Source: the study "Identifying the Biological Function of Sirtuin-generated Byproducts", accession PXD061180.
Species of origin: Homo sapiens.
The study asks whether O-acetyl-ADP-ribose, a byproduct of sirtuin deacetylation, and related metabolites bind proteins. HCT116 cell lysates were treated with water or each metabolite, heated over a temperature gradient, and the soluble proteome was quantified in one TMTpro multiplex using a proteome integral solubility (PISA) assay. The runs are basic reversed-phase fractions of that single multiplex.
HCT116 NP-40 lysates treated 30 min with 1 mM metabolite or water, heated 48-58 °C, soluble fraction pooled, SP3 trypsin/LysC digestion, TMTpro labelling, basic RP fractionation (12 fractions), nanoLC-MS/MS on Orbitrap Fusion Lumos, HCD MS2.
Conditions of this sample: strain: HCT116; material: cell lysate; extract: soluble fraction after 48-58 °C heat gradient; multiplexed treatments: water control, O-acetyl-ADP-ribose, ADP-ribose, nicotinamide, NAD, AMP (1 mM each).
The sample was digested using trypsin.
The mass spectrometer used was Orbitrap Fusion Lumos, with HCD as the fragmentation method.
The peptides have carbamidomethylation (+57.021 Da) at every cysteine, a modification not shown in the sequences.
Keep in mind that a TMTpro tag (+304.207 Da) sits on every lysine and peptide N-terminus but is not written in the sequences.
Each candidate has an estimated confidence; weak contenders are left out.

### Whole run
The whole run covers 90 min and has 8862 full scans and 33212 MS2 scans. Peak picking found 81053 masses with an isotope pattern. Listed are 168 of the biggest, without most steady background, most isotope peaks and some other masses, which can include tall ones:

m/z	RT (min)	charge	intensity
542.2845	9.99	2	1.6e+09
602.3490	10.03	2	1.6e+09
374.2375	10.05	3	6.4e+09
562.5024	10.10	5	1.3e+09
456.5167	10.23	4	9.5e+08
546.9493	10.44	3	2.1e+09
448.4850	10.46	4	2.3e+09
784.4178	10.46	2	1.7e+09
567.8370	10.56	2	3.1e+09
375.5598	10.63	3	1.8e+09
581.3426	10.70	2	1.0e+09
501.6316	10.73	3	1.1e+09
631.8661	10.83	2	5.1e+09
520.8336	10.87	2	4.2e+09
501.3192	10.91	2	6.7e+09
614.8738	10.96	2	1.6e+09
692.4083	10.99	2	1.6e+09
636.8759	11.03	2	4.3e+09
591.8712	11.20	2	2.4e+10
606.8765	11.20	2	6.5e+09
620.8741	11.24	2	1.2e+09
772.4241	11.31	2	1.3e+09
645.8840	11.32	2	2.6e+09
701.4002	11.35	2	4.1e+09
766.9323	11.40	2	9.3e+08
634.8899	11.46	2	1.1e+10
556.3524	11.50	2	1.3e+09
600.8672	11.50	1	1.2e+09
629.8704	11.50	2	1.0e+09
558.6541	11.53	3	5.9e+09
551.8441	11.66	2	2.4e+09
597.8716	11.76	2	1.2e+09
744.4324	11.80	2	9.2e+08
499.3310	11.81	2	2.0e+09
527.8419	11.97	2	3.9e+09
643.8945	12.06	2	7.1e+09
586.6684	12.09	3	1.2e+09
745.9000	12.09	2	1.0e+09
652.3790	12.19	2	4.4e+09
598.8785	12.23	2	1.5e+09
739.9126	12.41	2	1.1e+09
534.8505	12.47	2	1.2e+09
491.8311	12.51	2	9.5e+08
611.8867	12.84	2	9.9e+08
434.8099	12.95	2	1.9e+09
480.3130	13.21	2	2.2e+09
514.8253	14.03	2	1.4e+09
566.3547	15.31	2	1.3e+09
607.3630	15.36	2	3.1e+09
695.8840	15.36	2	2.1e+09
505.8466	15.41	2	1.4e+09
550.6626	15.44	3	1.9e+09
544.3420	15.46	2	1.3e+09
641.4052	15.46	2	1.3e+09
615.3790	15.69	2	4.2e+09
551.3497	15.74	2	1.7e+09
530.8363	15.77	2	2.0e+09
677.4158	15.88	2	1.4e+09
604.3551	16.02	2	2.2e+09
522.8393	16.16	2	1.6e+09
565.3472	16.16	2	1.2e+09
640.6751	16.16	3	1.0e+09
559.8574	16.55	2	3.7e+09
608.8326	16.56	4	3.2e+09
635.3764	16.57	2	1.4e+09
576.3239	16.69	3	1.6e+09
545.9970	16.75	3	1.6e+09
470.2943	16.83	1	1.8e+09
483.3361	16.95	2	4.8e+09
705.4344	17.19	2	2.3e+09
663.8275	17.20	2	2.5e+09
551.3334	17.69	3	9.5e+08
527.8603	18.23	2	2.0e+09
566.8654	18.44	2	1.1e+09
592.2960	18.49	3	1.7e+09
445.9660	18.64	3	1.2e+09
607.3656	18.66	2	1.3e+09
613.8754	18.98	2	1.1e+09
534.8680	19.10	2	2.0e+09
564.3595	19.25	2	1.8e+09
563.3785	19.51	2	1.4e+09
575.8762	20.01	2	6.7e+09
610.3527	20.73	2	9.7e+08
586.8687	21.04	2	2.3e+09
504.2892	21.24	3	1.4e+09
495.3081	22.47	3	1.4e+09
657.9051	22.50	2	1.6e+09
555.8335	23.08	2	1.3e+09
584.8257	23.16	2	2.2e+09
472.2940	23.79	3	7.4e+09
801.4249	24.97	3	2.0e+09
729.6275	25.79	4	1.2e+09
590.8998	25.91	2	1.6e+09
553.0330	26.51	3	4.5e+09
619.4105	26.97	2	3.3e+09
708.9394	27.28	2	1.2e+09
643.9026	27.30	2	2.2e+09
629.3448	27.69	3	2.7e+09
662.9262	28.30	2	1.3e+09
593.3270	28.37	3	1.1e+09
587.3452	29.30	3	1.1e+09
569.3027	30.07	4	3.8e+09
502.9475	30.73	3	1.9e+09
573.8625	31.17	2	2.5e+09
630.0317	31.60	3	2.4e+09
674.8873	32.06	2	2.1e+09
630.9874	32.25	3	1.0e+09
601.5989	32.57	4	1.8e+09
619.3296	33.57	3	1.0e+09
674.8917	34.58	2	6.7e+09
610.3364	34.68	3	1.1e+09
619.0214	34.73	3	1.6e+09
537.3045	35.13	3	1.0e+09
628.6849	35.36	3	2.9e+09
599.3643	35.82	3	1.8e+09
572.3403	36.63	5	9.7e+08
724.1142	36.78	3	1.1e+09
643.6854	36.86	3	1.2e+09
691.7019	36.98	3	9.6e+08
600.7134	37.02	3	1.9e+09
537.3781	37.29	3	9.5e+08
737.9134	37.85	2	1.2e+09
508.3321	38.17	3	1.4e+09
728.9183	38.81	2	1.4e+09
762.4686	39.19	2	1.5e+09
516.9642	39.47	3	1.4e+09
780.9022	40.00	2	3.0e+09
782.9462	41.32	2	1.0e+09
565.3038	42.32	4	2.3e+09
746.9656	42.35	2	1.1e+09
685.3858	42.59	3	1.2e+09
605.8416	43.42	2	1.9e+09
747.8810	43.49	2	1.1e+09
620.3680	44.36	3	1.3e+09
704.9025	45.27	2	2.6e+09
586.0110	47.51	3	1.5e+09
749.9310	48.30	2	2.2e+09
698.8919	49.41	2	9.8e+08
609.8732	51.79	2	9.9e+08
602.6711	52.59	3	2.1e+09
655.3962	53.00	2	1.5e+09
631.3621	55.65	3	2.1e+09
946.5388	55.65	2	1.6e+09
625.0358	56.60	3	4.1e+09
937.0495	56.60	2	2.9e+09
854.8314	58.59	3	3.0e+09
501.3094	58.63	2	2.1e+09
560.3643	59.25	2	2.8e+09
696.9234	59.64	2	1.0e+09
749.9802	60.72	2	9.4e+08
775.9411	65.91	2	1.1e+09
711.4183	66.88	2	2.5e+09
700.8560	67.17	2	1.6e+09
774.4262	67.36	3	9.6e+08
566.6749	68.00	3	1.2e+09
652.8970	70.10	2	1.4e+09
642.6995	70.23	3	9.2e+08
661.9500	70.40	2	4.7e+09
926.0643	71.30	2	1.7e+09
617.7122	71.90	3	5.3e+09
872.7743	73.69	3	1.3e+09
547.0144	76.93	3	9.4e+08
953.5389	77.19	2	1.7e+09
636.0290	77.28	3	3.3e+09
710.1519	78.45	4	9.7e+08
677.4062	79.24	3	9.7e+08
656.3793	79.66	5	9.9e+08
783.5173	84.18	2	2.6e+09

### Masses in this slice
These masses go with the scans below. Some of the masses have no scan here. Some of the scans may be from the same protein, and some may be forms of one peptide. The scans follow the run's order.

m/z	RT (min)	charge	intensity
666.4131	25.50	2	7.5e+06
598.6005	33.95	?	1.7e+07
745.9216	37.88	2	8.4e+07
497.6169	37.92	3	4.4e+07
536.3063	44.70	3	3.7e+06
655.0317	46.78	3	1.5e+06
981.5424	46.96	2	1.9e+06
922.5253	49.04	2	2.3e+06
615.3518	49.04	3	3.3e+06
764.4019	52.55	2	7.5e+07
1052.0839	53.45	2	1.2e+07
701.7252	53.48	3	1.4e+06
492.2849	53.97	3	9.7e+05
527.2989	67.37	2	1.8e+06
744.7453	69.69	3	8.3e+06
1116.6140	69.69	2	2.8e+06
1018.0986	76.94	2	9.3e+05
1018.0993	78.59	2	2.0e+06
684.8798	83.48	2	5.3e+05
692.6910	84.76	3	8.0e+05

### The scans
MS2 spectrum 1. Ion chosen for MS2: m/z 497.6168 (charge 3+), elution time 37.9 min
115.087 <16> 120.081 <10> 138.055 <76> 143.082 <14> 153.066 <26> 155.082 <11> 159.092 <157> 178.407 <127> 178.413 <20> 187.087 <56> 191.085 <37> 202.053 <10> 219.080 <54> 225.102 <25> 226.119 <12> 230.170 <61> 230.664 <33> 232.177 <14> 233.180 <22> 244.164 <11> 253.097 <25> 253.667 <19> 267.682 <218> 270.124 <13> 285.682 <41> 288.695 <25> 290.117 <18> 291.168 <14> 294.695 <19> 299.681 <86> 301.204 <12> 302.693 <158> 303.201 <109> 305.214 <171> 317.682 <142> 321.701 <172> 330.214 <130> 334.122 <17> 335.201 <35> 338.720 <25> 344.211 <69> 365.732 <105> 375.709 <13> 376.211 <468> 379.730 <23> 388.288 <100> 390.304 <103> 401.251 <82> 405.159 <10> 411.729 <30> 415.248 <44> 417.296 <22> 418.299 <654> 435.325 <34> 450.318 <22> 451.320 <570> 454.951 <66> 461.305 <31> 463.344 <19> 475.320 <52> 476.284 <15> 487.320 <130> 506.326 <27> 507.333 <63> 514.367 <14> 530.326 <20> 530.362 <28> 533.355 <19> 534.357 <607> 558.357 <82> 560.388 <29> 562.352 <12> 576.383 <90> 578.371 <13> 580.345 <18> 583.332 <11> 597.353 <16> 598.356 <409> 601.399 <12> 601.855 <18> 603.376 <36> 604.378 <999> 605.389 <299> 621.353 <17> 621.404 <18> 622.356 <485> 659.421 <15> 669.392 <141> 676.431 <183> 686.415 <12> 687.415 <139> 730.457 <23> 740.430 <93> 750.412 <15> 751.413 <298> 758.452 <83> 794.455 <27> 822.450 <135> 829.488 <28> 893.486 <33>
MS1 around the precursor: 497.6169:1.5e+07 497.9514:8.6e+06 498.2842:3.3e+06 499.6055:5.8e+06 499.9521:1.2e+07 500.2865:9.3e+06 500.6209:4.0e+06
Plausible peptides:
- LWM[Oxidation]AAM[Oxidation]K | 99%
Source protein: Glutathione S-transferase omega-1 (GSTO1, P78417)
Labelled peaks: 604.38 b(2)+ | 418.30 b(1)+ | 534.36 y(2)-CH4SO+ | 451.32 y(1)+ | 598.36 y(2)+ | 751.41 b(3)+ | 267.68 y(2)-CH4SO++ | 676.43 y(4)-CH4SO+ | 305.21 tag ion | 159.09 imm. W | 669.39 y(3)+ | 687.42 b(3)-CH4SO+ | 822.45 b(4)+ | 303.20 y(3)-CH4SO++ | 390.30 a(1)+ | 740.43 y(4)+ | 576.38 a(2)+ | 299.68 y(2)++ | 758.45 b(4)-CH4SO+ | 219.08 int M[Oxidation]A | 191.09 int M[Oxidation]A-CO | 335.20 y(3)++ | 893.49 b(5)+ | 829.49 b(5)-CH4SO+ | 794.46 a(4)+ | 580.35 y(2)-H2O+ | 290.12 int M[Oxidation]AA | 334.12 int WM[Oxidation] | 115.09 int AA-CO | 476.28 p-CH4SO+++ | 291.17 y(2)-NH3++ | 143.08 int AA | 405.16 int WM[Oxidation]A

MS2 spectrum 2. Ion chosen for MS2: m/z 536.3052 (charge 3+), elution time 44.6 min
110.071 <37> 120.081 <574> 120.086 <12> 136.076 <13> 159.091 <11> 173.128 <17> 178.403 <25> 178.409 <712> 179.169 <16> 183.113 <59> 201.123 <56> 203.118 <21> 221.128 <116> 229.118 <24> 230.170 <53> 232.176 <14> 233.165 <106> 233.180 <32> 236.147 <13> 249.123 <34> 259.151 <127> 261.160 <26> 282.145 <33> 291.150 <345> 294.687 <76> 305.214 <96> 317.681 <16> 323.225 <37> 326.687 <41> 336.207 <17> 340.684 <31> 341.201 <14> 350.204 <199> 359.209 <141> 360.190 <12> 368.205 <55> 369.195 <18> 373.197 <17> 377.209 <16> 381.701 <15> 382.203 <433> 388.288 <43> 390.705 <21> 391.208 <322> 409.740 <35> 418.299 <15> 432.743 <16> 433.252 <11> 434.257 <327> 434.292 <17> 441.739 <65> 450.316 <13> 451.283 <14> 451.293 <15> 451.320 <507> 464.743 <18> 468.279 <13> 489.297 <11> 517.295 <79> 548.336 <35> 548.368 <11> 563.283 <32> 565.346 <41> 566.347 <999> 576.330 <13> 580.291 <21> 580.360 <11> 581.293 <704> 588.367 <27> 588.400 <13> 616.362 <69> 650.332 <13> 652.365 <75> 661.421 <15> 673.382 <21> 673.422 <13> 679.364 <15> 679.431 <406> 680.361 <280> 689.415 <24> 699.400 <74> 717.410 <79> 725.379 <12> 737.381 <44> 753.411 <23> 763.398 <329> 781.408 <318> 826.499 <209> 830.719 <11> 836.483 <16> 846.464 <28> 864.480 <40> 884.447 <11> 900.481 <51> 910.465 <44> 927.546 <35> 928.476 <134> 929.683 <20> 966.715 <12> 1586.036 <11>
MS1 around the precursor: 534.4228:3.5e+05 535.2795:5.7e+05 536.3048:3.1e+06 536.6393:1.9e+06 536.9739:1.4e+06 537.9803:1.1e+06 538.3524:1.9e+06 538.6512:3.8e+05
Plausible peptides:
- EM[Oxidation]VTFLDK | 99%
Source protein: Bifunctional epoxide hydrolase 2 (EPHX2, P34913)
Labelled peaks: 566.35 y(2)+ | 581.29 b(2)+ | 120.08 imm. F | 451.32 y(1)+ | 679.43 y(3)+ | 763.40 b(4)-H2O+ | 434.26 b(1)+ | 781.41 b(4)+ | 680.36 b(3)+ | 826.50 y(4)+ | 928.48 b(5)+ | 221.13 int TF-CO | 233.17 int FL-CO | 305.21 tag ion | 517.30 b(2)-CH4SO+ | 717.41 b(4)-CH4SO+ | 652.37 a(3)+ | 616.36 b(3)-CH4SO+ | 183.11 int VT-H2O | 201.12 int VT | 900.48 a(5)+ | 910.47 b(5)-H2O+ | 864.48 b(5)-CH4SO+ | 927.55 y(5)+ | 548.34 y(2)-H2O+ | 249.12 int TF | 563.28 b(2)-H2O+ | 261.16 int FL | 229.12 int LD | 753.41 a(4)+ | 173.13 int VT-CO | 434.29 y(1)-NH3+ | 661.42 y(3)-H2O+

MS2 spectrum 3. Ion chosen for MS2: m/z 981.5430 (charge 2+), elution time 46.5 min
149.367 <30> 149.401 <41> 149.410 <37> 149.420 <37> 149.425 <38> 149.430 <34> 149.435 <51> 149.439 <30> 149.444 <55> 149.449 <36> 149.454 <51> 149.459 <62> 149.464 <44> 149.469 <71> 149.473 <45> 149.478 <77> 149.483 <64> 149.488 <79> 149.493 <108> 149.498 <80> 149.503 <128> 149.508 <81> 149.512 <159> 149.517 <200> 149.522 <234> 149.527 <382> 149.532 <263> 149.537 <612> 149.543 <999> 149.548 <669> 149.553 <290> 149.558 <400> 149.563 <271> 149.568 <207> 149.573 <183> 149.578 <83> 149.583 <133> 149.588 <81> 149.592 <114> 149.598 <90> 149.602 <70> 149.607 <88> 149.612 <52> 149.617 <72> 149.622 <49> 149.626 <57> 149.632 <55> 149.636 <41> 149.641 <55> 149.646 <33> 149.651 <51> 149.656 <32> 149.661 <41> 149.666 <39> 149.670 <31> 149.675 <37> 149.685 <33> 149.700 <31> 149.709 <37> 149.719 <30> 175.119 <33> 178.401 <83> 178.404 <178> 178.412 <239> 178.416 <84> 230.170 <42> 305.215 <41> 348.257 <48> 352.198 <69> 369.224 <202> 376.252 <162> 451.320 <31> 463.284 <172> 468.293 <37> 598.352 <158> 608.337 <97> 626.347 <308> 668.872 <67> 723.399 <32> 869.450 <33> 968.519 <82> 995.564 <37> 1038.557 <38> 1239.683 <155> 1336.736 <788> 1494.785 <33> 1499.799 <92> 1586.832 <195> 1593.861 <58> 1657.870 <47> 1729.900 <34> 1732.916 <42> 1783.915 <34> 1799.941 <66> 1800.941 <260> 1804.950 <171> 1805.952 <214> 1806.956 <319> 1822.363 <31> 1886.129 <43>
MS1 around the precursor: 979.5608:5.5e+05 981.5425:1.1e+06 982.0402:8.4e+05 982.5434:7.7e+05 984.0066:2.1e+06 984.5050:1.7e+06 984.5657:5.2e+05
Plausible peptides:
- ASYPPFATQQVVPPR | 99%
Source protein: Transmembrane protein 132A (TMEM132A, Q24JP5)
Labelled peaks: 1336.74 y(12)+ | 626.35 b(3)+ | 369.22 y(3)+ | 1586.83 y(14)+ | 463.28 b(2)+ | 376.25 b(1)+ | 598.35 a(3)+ | 1239.68 y(11)+ | 608.34 b(3)-H2O+ | 1499.80 y(13)+ | 352.20 y(3)-NH3+ | 668.87 y(12)++ | 1593.86 b(12)+ | 348.26 a(1)+ | 305.22 tag ion | 1038.56 b(7)+ | 995.56 y(9)+ | 468.29 y(4)+ | 175.12 y(1)+ | 1494.79 b(11)+ | 723.40 b(4)+

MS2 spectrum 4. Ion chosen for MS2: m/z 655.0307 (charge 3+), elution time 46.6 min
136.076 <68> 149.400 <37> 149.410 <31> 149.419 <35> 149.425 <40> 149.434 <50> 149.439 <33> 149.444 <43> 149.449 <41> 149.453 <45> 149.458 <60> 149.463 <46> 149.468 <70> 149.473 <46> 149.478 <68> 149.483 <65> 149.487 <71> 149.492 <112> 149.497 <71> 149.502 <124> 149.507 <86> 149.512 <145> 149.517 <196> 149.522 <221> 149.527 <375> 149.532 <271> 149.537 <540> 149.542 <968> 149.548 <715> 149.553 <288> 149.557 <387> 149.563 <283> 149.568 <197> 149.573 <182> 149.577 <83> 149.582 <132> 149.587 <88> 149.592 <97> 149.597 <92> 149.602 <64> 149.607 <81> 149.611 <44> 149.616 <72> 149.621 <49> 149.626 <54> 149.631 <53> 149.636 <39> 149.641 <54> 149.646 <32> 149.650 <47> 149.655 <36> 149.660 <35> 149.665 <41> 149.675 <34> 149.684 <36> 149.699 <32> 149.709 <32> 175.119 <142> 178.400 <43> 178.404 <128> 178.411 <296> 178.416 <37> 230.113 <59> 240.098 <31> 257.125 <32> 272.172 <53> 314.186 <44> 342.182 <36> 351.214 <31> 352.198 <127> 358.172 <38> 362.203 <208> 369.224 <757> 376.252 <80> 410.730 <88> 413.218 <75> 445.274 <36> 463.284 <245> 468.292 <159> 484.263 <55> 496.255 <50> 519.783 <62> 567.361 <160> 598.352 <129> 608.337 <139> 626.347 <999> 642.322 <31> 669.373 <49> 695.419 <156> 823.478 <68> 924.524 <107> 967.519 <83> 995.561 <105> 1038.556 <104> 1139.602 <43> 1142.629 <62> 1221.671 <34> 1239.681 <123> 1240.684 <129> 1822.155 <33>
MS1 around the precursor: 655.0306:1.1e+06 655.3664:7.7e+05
Plausible peptides:
- ASYPPFATQQVVPPR as its M+1 isotope | 99%
Source protein: Transmembrane protein 132A (TMEM132A, Q24JP5)
Labelled peaks: 626.35 b(3)+ | 369.22 y(3)+ | 463.28 b(2)+ | 567.36 y(5)+ | 468.29 y(4)+ | 695.42 y(6)+ | 175.12 y(1)+ | 608.34 b(3)-H2O+ | 598.35 a(3)+ | 1240.68 y(11)+ isotope | 352.20 y(3)-NH3+ | 1239.68 y(11)+ | 924.52 y(8)+ | 995.56 y(9)+ | 1038.56 b(7)+ | 967.52 b(6)+ | 376.25 b(1)+ | 413.22 int PPFA | 136.08 imm. Y | 823.48 y(7)+ | 1142.63 y(10)+ | 272.17 y(2)+ | 1139.60 b(8)+ | 358.17 int TQQ | 445.27 b(2)-H2O+ | 342.18 int PPF | 1221.67 y(11)-H2O+ | 351.21 y(3)-H2O+ | 642.32 int PPFATQ

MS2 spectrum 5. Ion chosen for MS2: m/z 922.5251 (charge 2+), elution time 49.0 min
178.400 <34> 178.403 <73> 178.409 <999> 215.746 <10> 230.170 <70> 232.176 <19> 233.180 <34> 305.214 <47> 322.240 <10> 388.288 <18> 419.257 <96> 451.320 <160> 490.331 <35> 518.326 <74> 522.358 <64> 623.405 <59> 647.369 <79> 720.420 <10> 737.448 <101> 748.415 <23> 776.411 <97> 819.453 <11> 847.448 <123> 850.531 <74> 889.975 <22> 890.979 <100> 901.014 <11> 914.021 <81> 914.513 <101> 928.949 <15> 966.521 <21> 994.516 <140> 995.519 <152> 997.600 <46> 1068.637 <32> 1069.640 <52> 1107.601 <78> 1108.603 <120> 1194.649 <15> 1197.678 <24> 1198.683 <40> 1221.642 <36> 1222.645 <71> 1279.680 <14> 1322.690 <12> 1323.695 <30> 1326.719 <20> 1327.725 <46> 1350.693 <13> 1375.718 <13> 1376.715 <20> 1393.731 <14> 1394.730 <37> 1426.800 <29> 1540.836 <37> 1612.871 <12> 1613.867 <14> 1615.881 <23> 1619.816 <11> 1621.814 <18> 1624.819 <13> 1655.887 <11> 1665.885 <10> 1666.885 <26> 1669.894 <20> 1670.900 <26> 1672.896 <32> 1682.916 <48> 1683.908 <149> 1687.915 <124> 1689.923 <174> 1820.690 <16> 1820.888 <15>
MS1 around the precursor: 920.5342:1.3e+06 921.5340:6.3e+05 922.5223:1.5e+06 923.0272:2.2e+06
Plausible peptides:
- NVEEAFINTAK | 99%
Source protein: Ras-related protein Rab-2A (RAB2A, P61019) (or a close relative)
Labelled peaks: 451.32 y(1)+ | 995.52 b(6)+ isotope | 994.52 b(6)+ | 847.45 b(5)+ | 737.45 y(4)+ | 776.41 b(4)+ | 419.26 b(1)+ | 647.37 b(3)+ | 1107.60 b(7)+ | 518.33 b(2)+ | 850.53 y(5)+ | 522.36 y(2)+ | 623.41 y(3)+ | 305.21 tag ion | 997.60 y(6)+ | 1221.64 b(8)+ | 490.33 a(2)+ | 1068.64 y(7)+ | 1197.68 y(8)+ | 748.42 a(4)+ | 966.52 a(6)+ | 1326.72 y(9)+ | 1376.72 b(10)-H2O+ isotope | 1393.73 b(10)+ | 1375.72 b(10)-H2O+ | 1322.69 b(9)+ | 819.45 a(5)+ | 720.42 y(4)-NH3+

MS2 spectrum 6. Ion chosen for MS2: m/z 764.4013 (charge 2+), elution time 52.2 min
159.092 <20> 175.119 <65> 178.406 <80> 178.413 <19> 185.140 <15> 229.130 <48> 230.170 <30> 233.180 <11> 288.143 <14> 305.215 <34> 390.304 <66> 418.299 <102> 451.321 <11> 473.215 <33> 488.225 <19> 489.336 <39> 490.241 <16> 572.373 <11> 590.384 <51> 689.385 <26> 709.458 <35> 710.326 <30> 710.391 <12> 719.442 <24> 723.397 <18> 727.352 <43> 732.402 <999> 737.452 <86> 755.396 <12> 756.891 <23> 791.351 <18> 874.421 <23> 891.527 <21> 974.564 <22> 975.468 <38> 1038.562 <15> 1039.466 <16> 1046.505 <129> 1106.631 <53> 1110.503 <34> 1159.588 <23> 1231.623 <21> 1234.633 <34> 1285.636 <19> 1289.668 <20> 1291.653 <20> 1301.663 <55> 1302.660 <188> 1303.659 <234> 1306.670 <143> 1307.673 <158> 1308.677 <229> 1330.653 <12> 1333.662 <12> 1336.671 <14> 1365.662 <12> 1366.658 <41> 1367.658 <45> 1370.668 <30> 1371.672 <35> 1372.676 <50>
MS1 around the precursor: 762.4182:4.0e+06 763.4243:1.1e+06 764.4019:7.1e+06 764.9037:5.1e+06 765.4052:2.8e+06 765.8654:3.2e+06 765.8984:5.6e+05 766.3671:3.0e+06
Plausible peptides:
- IATFPGM[Oxidation]WER | 99%
Source protein: Kynurenine--oxoglutarate transaminase 3 (KYAT3, Q6YP21)
Labelled peaks: 732.40 p-CH4SO++ | 1046.51 y(9)-CH4SO+ | 418.30 b(1)+ | 737.45 b(4)+ | 390.30 a(1)+ | 175.12 y(1)+ | 590.38 b(3)+ | 727.35 y(6)-CH4SO+ | 489.34 b(2)+ | 975.47 y(8)-CH4SO+ | 709.46 a(4)+ | 1110.50 y(9)+ | 305.22 tag ion | 473.22 y(3)-NH3+ | 719.44 b(4)-H2O+ | 874.42 y(7)-CH4SO+ | 974.56 b(7)-CH4SO+ | 891.53 b(6)+ | 159.09 imm. W | 791.35 y(6)+ | 490.24 y(3)+ | 1039.47 y(8)+ | 1038.56 b(7)+ | 755.40 p-H2O++ | 572.37 b(3)-H2O+

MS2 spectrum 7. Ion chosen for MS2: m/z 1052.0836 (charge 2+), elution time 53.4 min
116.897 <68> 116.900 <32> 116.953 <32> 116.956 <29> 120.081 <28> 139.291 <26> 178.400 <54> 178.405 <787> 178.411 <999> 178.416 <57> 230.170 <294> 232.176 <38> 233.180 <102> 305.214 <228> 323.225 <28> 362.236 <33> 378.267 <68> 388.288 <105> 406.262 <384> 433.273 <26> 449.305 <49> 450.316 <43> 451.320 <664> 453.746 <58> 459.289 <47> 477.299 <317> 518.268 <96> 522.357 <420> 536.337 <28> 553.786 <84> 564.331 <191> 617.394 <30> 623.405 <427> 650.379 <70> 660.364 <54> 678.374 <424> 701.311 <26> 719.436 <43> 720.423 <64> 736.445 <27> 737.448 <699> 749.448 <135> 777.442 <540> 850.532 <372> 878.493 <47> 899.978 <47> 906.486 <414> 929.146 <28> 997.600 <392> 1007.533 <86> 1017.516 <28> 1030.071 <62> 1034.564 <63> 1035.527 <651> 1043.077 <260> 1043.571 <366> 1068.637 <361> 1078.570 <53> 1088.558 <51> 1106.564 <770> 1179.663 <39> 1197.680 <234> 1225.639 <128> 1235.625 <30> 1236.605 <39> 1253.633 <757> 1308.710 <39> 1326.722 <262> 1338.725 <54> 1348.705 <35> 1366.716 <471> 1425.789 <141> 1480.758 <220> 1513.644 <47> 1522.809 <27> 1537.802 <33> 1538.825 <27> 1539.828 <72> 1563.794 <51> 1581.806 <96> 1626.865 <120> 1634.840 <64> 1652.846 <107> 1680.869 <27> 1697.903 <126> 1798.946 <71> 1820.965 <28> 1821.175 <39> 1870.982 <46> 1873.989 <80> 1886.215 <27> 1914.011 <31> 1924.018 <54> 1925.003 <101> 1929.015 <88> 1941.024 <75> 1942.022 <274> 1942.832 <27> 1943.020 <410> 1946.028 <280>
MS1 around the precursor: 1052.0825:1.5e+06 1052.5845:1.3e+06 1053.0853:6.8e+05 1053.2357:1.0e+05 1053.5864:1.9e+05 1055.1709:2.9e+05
Against scan 5, the neutral mass is about 259.12 Da heavier. Shared peaks include scan 5's y(2)+, y(3)+, y(4)+, y(5)+, y(6)+, y(7)+, y(8)+ and y(9)+. Shifted by that mass: that scan's b(1)+ to 678.37 (b(4)+ here), b(2)+ to 777.44 (b(5)+ here), b(3)+ to 906.49 (b(6)+ here), b(4)+ to 1035.53 (b(7)+ here), b(5)+ to 1106.56 (b(8)+ here).
Plausible peptides:
- TASNVEEAFINTAK | 99%
Source protein: Ras-related protein Rab-2A (RAB2A, P61019)
Labelled peaks: 1106.56 b(8)+ | 1253.63 b(9)+ | 737.45 y(4)+ | 451.32 y(1)+ | 1035.53 b(7)+ | 777.44 b(5)+ | 1366.72 b(10)+ | 623.41 y(3)+ | 678.37 b(4)+ | 522.36 y(2)+ | 906.49 b(6)+ | 997.60 y(6)+ | 406.26 b(1)+ | 850.53 y(5)+ | 1043.57 p-NH3++ | 1068.64 y(7)+ | 477.30 b(2)+ | 1326.72 y(9)+ | 1043.08 p-H2O++ | 1197.68 y(8)+ | 305.21 tag ion | 1480.76 b(11)+ | 564.33 b(3)+ | 1425.79 y(10)+ | 749.45 a(5)+ | 1225.64 a(9)+ | 1697.90 y(13)+ | 1626.87 y(12)+ | 1652.85 b(13)+ | 1581.81 b(12)+ | 1007.53 a(7)+ | 1539.83 y(11)+ | 650.38 a(4)+ | 378.27 a(1)+ | 720.42 y(4)-NH3+ | 1634.84 b(13)-H2O+ | 1338.73 a(10)+ | 660.36 b(4)-H2O+ | 1078.57 a(8)+ | 1088.56 b(8)-H2O+ | 1563.79 b(12)-H2O+ | 449.31 a(2)+ | 878.49 a(6)+ | 459.29 b(2)-H2O+ | 719.44 y(4)-H2O+ | 1308.71 y(9)-H2O+ | 1236.61 b(9)-NH3+ | 1179.66 y(8)-H2O+ | 1348.71 b(10)-H2O+ | 1235.63 b(9)-H2O+ | 536.34 a(3)+ | 1017.52 b(7)-H2O+ | 120.08 imm. F | 1522.81 y(11)-NH3+ | 1680.87 y(13)-NH3+

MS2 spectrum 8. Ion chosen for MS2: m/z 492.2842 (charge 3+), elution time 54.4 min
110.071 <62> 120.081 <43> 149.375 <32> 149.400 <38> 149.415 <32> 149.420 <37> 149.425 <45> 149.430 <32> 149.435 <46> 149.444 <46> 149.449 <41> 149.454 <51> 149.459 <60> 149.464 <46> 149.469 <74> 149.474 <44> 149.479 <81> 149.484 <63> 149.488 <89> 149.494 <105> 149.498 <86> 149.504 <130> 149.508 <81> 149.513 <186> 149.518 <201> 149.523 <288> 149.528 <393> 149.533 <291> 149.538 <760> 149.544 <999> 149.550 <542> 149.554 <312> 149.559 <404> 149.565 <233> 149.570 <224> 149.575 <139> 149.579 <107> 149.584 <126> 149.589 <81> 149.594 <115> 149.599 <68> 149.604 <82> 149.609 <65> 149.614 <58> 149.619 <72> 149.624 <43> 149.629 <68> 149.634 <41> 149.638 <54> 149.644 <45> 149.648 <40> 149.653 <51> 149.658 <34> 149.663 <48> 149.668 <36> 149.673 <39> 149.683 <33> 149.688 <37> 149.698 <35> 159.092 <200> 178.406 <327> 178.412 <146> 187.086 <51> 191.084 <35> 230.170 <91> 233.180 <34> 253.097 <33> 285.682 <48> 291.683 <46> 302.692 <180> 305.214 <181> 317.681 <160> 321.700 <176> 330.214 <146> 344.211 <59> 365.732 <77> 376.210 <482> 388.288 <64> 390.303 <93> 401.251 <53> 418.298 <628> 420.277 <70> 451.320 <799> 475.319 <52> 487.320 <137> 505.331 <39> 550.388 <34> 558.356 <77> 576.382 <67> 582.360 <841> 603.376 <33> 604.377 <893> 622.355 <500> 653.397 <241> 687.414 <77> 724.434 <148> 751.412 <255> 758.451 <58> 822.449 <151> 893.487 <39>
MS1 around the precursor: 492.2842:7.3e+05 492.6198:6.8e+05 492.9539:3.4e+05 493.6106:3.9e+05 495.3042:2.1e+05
Compared with scan 1, the neutral mass is about 16.00 Da lighter. Recurring here: scan 1's b(1)+, b(2)+, b(3)+, b(4)+, b(5)+ and y(1)+. Moved by the same mass, divided by the ion's charge: that scan's y(2)+ to 582.36, y(2)++ to 291.68, y(3)+ to 653.40, y(4)+ to 724.43.
Plausible peptides:
- LWM[Oxidation]AAMK | 99%
Source protein: Glutathione S-transferase omega-1 (GSTO1, P78417)
Labelled peaks: 604.38 b(2)+ | 582.36 y(2)+ | 451.32 y(1)+ | 418.30 b(1)+ | 751.41 b(3)+ | 653.40 y(3)+ | 159.09 imm. W | 305.21 tag ion | 822.45 b(4)+ | 724.43 y(4)+ | 390.30 a(1)+ | 687.41 b(3)-CH4SO+ | 576.38 a(2)+ | 758.45 b(4)-CH4SO+ | 291.68 y(2)++ | 893.49 b(5)+

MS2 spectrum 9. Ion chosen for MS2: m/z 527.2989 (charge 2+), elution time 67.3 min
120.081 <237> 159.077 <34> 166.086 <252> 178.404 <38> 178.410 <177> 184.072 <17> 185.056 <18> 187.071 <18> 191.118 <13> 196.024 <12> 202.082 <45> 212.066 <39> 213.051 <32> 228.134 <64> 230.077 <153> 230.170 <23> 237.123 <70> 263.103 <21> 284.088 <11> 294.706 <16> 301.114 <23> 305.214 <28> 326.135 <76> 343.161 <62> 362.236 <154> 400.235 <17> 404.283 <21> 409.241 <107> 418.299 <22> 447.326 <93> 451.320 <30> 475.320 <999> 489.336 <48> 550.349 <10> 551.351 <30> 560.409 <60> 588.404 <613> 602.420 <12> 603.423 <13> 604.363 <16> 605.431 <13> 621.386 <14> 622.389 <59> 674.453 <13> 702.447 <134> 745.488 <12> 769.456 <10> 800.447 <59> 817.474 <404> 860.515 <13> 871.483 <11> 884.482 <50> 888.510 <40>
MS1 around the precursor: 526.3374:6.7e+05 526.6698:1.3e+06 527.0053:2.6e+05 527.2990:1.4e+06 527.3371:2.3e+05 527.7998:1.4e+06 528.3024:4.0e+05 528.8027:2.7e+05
Plausible peptides:
- GLLNDAF | 99%
Source protein: Bifunctional epoxide hydrolase 2 (EPHX2, P34913)
Labelled peaks: 475.32 b(2)+ | 588.40 b(3)+ | 817.47 b(5)+ | 166.09 y(1)+ | 120.08 imm. F | 362.24 b(1)+ | 230.08 int ND | 702.45 b(4)+ | 447.33 a(2)+ | 237.12 y(2)+ | 228.13 int LN | 343.16 int LND | 560.41 a(3)+ | 800.45 b(5)-NH3+ | 202.08 int ND-CO | 888.51 b(6)+ | 159.08 int DA-CO | 305.21 tag ion | 301.11 int NDA | 187.07 int DA | 860.52 a(6)+ | 674.45 a(4)+ | 871.48 b(6)-NH3+

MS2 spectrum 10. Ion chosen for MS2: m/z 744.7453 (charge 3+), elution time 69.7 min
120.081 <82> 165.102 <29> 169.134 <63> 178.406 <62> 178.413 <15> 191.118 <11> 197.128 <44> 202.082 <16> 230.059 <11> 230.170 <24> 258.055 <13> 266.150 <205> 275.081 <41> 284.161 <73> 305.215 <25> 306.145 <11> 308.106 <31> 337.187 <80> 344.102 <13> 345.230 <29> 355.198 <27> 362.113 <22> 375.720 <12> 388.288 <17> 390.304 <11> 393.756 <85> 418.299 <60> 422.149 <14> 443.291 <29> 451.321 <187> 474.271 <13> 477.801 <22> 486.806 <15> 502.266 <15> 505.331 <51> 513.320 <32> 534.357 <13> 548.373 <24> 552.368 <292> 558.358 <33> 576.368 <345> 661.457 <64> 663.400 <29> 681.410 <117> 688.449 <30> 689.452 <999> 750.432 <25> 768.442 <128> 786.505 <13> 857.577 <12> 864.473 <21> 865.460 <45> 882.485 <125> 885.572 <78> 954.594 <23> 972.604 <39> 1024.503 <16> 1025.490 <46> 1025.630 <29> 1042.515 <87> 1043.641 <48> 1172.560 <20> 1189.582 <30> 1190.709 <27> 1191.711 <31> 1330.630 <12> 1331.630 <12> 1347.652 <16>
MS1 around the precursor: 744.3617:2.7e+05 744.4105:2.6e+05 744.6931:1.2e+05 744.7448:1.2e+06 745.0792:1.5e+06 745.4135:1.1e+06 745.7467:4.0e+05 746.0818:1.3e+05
Plausible peptides:
- LSAIPVSAFCNSETK | 99%
Source protein: Kynurenine--oxoglutarate transaminase 3 (KYAT3, Q6YP21)
Labelled peaks: 689.45 b(4)+ | 576.37 b(3)+ | 552.37 y(2)+ | 266.15 int PVS-H2O | 451.32 y(1)+ | 768.44 y(4)+ | 882.49 y(5)+ | 681.41 y(3)+ | 1042.52 y(6)+ | 120.08 imm. F | 885.57 b(6)+ | 284.16 int PVS | 661.46 a(4)+ | 169.13 int PV-CO | 418.30 b(1)+ | 505.33 b(2)+ | 1043.64 b(8)+ | 1025.49 y(6)-NH3+ | 865.46 y(5)-NH3+ | 197.13 int PV | 275.08 int CN | 972.60 b(7)+ | 558.36 b(3)-H2O+ | 1191.71 b(9)+ isotope | 308.11 int FC | 1189.58 y(7)+ | 663.40 y(3)-H2O+ | 1025.63 b(8)-H2O+ | 1190.71 b(9)+ | 355.20 int PVSA | 305.22 tag ion | 750.43 y(4)-H2O+ | 548.37 a(3)+ | 954.59 b(7)-H2O+ | 362.11 int CNS | 864.47 y(5)-H2O+ | 1172.56 y(7)-NH3+ | 1347.65 y(9)+ | 1024.50 y(6)-H2O+ | 202.08 int NS | 502.27 int PVSAF | 422.15 int FCN | 344.10 int CNS-H2O | 534.36 y(2)-H2O+ | 786.51 b(5)+ | 1331.63 y(9)-NH3+ isotope | 857.58 a(6)+ | 375.72 y(4)-H2O++ | 1330.63 y(9)-NH3+ | 306.15 int SAF | 390.30 a(1)+

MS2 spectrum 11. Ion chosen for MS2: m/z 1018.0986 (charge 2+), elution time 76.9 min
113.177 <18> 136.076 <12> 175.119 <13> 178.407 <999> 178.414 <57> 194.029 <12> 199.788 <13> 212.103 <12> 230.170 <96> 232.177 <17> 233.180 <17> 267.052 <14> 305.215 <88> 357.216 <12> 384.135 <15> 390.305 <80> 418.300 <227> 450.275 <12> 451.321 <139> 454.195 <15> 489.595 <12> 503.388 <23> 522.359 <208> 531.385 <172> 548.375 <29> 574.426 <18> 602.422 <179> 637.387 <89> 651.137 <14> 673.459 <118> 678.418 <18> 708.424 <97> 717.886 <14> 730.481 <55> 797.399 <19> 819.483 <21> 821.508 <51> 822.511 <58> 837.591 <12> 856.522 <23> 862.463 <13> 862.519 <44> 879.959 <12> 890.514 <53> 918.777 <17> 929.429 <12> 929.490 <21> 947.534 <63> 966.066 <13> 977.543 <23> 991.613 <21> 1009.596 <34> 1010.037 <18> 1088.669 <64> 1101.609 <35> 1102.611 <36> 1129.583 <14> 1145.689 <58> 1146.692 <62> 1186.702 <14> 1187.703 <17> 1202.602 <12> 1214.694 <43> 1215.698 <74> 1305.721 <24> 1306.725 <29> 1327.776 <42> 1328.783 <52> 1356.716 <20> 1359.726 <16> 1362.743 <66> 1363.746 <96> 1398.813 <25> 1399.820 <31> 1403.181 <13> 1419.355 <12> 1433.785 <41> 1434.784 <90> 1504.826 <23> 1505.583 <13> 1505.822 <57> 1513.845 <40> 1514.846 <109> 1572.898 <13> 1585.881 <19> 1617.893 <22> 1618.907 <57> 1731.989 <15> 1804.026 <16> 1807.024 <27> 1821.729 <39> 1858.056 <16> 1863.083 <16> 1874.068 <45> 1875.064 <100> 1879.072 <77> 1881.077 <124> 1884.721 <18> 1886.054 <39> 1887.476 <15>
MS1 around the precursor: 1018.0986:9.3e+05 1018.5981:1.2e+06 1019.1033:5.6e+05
Plausible peptides:
- LLAAGCGPGLLADAK | 99%
Source protein: Phagosome assembly factor 1 (PHAF1, Q9BSU1)
Labelled peaks: 418.30 b(1)+ | 522.36 y(2)+ | 602.42 b(3)+ | 531.39 b(2)+ | 451.32 y(1)+ | 673.46 b(4)+ | 708.42 y(4)+ | 1363.75 y(11)+ isotope | 637.39 y(3)+ | 305.22 tag ion | 390.31 a(1)+ | 1362.74 y(11)+ | 1088.67 y(8)+ | 947.53 b(7)+ | 1146.69 y(9)+ isotope | 1145.69 y(9)+ | 730.48 b(5)+ | 890.51 b(6)+ | 1328.78 b(11)+ isotope | 821.51 y(5)+ | 862.52 a(6)+ | 1214.69 b(10)+ | 1327.78 b(11)+ | 1433.79 y(12)+ | 1513.85 b(13)+ | 1102.61 b(9)+ isotope | 1101.61 b(9)+ | 1009.60 p-NH3++ | 1399.82 b(12)+ isotope | 1306.73 y(10)+ isotope | 1398.81 b(12)+ | 1305.72 y(10)+ | 1504.83 y(13)+ | 503.39 a(2)+ | 1617.89 y(14)+ | 991.61 y(7)+ | 574.43 a(3)+ | 1187.70 a(10)+ isotope | 1186.70 a(10)+ | 212.10 int GPG

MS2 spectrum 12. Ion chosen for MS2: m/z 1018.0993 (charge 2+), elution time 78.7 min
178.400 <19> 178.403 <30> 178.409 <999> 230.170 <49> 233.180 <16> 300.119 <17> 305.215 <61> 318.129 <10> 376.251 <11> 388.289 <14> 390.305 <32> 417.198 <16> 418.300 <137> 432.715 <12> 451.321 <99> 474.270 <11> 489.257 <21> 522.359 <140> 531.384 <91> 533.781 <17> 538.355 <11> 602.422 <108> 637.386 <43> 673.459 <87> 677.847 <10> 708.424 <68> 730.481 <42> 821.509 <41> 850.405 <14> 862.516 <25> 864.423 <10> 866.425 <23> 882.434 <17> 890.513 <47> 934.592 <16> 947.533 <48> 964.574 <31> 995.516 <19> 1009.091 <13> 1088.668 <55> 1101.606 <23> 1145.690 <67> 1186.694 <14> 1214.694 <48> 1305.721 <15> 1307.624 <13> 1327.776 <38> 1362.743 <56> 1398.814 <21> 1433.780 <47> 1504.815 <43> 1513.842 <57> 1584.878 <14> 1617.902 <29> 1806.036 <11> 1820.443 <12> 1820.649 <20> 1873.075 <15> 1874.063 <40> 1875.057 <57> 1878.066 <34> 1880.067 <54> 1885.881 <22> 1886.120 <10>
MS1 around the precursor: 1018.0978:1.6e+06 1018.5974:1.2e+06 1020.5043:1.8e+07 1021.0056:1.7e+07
Same precursor as scan 11, but 2 min later. Recurring here: that scan's y(5)+, y(8)+, y(9)+, y(10)+, y(11)+, y(12)+, y(13)+ and y(14)+.
Plausible peptides:
- LLAAGCGPGLLADAK | 99%
Source protein: Phagosome assembly factor 1 (PHAF1, Q9BSU1)
Labelled peaks: 522.36 y(2)+ | 418.30 b(1)+ | 602.42 b(3)+ | 451.32 y(1)+ | 531.38 b(2)+ | 673.46 b(4)+ | 708.42 y(4)+ | 1145.69 y(9)+ | 305.22 tag ion | 1513.84 b(13)+ | 1362.74 y(11)+ | 1088.67 y(8)+ | 947.53 b(7)+ | 1214.69 b(10)+ | 890.51 b(6)+ | 1433.78 y(12)+ | 637.39 y(3)+ | 1504.82 y(13)+ | 730.48 b(5)+ | 821.51 y(5)+ | 1327.78 b(11)+ | 390.31 a(1)+ | 1617.90 y(14)+ | 862.52 a(6)+ | 1101.61 b(9)+ | 1398.81 b(12)+ | 934.59 y(6)+ | 1305.72 y(10)+ | 1584.88 b(14)+ | 1186.69 a(10)+ | 1009.09 p-H2O++

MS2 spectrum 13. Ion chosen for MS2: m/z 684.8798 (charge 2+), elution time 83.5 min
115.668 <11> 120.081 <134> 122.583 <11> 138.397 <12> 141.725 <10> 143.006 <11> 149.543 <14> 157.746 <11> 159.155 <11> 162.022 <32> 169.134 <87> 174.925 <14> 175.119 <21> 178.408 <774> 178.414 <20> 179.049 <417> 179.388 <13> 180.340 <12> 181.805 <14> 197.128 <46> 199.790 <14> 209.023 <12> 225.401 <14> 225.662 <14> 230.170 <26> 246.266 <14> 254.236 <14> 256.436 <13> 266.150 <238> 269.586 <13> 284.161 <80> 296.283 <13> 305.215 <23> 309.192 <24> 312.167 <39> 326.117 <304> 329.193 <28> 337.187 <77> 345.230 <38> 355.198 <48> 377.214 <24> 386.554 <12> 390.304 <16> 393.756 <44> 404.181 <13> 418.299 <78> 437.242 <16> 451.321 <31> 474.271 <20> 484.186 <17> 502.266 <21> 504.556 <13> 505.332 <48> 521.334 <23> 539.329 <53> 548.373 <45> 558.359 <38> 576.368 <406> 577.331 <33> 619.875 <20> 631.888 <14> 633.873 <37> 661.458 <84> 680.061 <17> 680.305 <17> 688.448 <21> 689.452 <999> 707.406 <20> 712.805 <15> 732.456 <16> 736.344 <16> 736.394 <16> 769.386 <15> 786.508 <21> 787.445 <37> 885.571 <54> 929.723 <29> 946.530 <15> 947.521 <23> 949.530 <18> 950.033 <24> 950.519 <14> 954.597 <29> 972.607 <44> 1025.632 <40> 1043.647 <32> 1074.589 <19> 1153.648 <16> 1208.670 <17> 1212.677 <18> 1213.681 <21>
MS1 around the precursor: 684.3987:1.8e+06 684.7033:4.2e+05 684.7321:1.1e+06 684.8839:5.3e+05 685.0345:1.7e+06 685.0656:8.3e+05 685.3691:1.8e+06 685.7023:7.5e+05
Compared with scan 10, the neutral mass is about 863.47 Da lighter. The peaks in common include scan 10's b(1)+, b(2)+, b(3)+, b(4)+, b(5)+, b(6)+, b(7)+ and b(8)+. Shifted by that mass: that scan's y(6)+ to 179.05 (y(1)+ here), y(7)+ to 326.12 (y(2)+ here), y(9)+ to 484.19 (y(4)+ here).
Plausible peptides:
- LSAIPVSAFC | 99%
Source protein: Kynurenine--oxoglutarate transaminase 3 (KYAT3, Q6YP21)
Labelled peaks: 689.45 b(4)+ | 179.05 y(1)+ | 576.37 b(3)+ | 326.12 y(2)+ | 266.15 int PVS-H2O | 120.08 imm. F | 169.13 int PV-CO | 661.46 a(4)+ | 284.16 int PVS | 418.30 b(1)+ | 885.57 b(6)+ | 505.33 b(2)+ | 355.20 int PVSA | 197.13 int PV | 548.37 a(3)+ | 972.61 b(7)+ | 1025.63 b(8)-H2O+ | 558.36 b(3)-H2O+ | 1043.65 b(8)+ | 954.60 b(7)-H2O+ | 305.22 tag ion | 786.51 b(5)+ | 502.27 int PVSAF | 680.31 y(6)+ | 484.19 y(4)+ | 390.30 a(1)+

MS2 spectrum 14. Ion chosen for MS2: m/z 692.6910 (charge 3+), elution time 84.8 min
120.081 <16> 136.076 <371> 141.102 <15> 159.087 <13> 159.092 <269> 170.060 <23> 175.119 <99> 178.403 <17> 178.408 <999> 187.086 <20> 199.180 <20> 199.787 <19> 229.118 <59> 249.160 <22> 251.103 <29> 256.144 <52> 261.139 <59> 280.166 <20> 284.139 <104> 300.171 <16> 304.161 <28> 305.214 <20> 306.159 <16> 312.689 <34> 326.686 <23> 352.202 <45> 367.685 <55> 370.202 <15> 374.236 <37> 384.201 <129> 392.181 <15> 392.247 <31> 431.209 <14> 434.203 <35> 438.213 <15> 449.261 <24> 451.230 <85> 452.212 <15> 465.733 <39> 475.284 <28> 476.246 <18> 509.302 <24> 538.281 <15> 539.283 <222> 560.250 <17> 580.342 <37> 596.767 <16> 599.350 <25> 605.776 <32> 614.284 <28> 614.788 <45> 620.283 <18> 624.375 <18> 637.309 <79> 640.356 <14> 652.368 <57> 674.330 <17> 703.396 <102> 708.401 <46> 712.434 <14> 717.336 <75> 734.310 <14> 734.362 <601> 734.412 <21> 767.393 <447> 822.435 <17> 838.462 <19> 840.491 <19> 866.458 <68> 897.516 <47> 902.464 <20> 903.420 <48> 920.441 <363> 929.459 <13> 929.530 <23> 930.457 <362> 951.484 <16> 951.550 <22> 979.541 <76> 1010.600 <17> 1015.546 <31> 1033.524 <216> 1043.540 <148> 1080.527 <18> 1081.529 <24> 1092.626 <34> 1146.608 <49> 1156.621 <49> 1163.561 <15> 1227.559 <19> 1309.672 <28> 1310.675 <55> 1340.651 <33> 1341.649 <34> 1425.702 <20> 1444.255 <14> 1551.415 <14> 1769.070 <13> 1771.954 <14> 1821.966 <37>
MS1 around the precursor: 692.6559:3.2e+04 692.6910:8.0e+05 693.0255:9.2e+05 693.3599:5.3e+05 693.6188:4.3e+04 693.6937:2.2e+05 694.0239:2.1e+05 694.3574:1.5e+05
Plausible peptides:
- SM[Oxidation]IDYLIWPWFER | 50%
- SM[Oxidation]IDYLLWPWFER | 50%
Source protein: Glutathione S-transferase omega-1 (GSTO1, P78417) (or a close relative)
Labelled peaks (first sequence): 734.36 y(5)+ | 767.39 b(4)+ | 136.08 imm. Y | 920.44 y(6)+ | 930.46 b(5)+ | 159.09 imm. W | 539.28 b(2)+ | 1033.52 y(7)+ | 1043.54 b(6)+ | 284.14 int WP | 703.40 b(4)-CH4SO+ | 175.12 y(1)+ | 451.23 y(3)+ | 637.31 y(4)+ | 979.54 b(6)-CH4SO+ | 717.34 y(5)-NH3+ | 866.46 b(5)-CH4SO+ | 229.12 int ID | 652.37 b(3)+ | 367.69 y(5)++ | 256.14 int WP-CO | 1146.61 y(8)+ | 1156.62 b(7)+ | 903.42 y(6)-NH3+ | 434.20 y(3)-NH3+ | 1092.63 b(7)-CH4SO+ | 1015.55 a(6)+ | 392.25 b(1)+ | 304.16 y(2)+ | 475.28 b(2)-CH4SO+ | 1309.67 y(9)+ | 305.21 tag ion | 902.46 a(5)+ | 624.38 a(3)+ | 620.28 y(4)-NH3+ | 560.25 int PWFE | 120.08 imm. F | 300.17 int IW | 392.18 int IDY | 452.21 y(6)-NH3++ | 431.21 int PWF

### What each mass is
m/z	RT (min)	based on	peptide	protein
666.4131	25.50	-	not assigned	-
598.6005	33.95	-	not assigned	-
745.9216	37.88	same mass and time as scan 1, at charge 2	LWM[Oxidation]AAM[Oxidation]K	GSTO1
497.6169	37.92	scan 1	LWM[Oxidation]AAM[Oxidation]K	GSTO1
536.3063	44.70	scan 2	EM[Oxidation]VTFLDK	EPHX2
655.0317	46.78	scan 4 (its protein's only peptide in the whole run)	ASYPPFATQQVVPPR as its M+1 isotope	TMEM132A (rests on one peptide)
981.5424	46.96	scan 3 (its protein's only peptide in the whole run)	ASYPPFATQQVVPPR	TMEM132A (rests on one peptide)
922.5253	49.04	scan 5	NVEEAFINTAK	RAB2A (or a close relative)
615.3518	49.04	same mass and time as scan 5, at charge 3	NVEEAFINTAK	RAB2A (or a close relative)
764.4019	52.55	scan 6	IATFPGM[Oxidation]WER	KYAT3
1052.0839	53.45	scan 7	TASNVEEAFINTAK	RAB2A
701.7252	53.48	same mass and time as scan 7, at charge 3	TASNVEEAFINTAK	RAB2A
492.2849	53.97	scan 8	LWM[Oxidation]AAMK	GSTO1
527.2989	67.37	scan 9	GLLNDAF	EPHX2
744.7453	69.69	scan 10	LSAIPVSAFCNSETK	KYAT3
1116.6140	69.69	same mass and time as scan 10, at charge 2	LSAIPVSAFCNSETK	KYAT3
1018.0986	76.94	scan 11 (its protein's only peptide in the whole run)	LLAAGCGPGLLADAK	PHAF1 (rests on one peptide)
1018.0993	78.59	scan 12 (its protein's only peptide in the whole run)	LLAAGCGPGLLADAK	PHAF1 (rests on one peptide)
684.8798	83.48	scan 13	LSAIPVSAFC	KYAT3
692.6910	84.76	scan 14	SM[Oxidation]IDYLIWPWFER (I or L uncertain)	GSTO1 (or a close relative)

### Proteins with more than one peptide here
- Scans 1, 8 and 14: 2 peptides of Glutathione S-transferase omega-1 (GSTO1, P78417). These scans cover residues 171-183 and 201-207 of its 241 residues. 1 of the peptides could also come from a close relative.
- Scans 2 and 9: 2 peptides of Bifunctional epoxide hydrolase 2 (EPHX2, P34913). These scans cover residues 35-41 and 316-323 of its 555 residues.
- Scans 5 and 7: 2 peptides of Ras-related protein Rab-2A (RAB2A, P61019). These scans cover residues 152-165 of its 212 residues. 1 of the peptides could also come from a close relative.
- Scans 6, 10 and 13: 3 peptides of Kynurenine--oxoglutarate transaminase 3 (KYAT3, Q6YP21). These scans cover residues 262-271 and 407-421 of its 454 residues.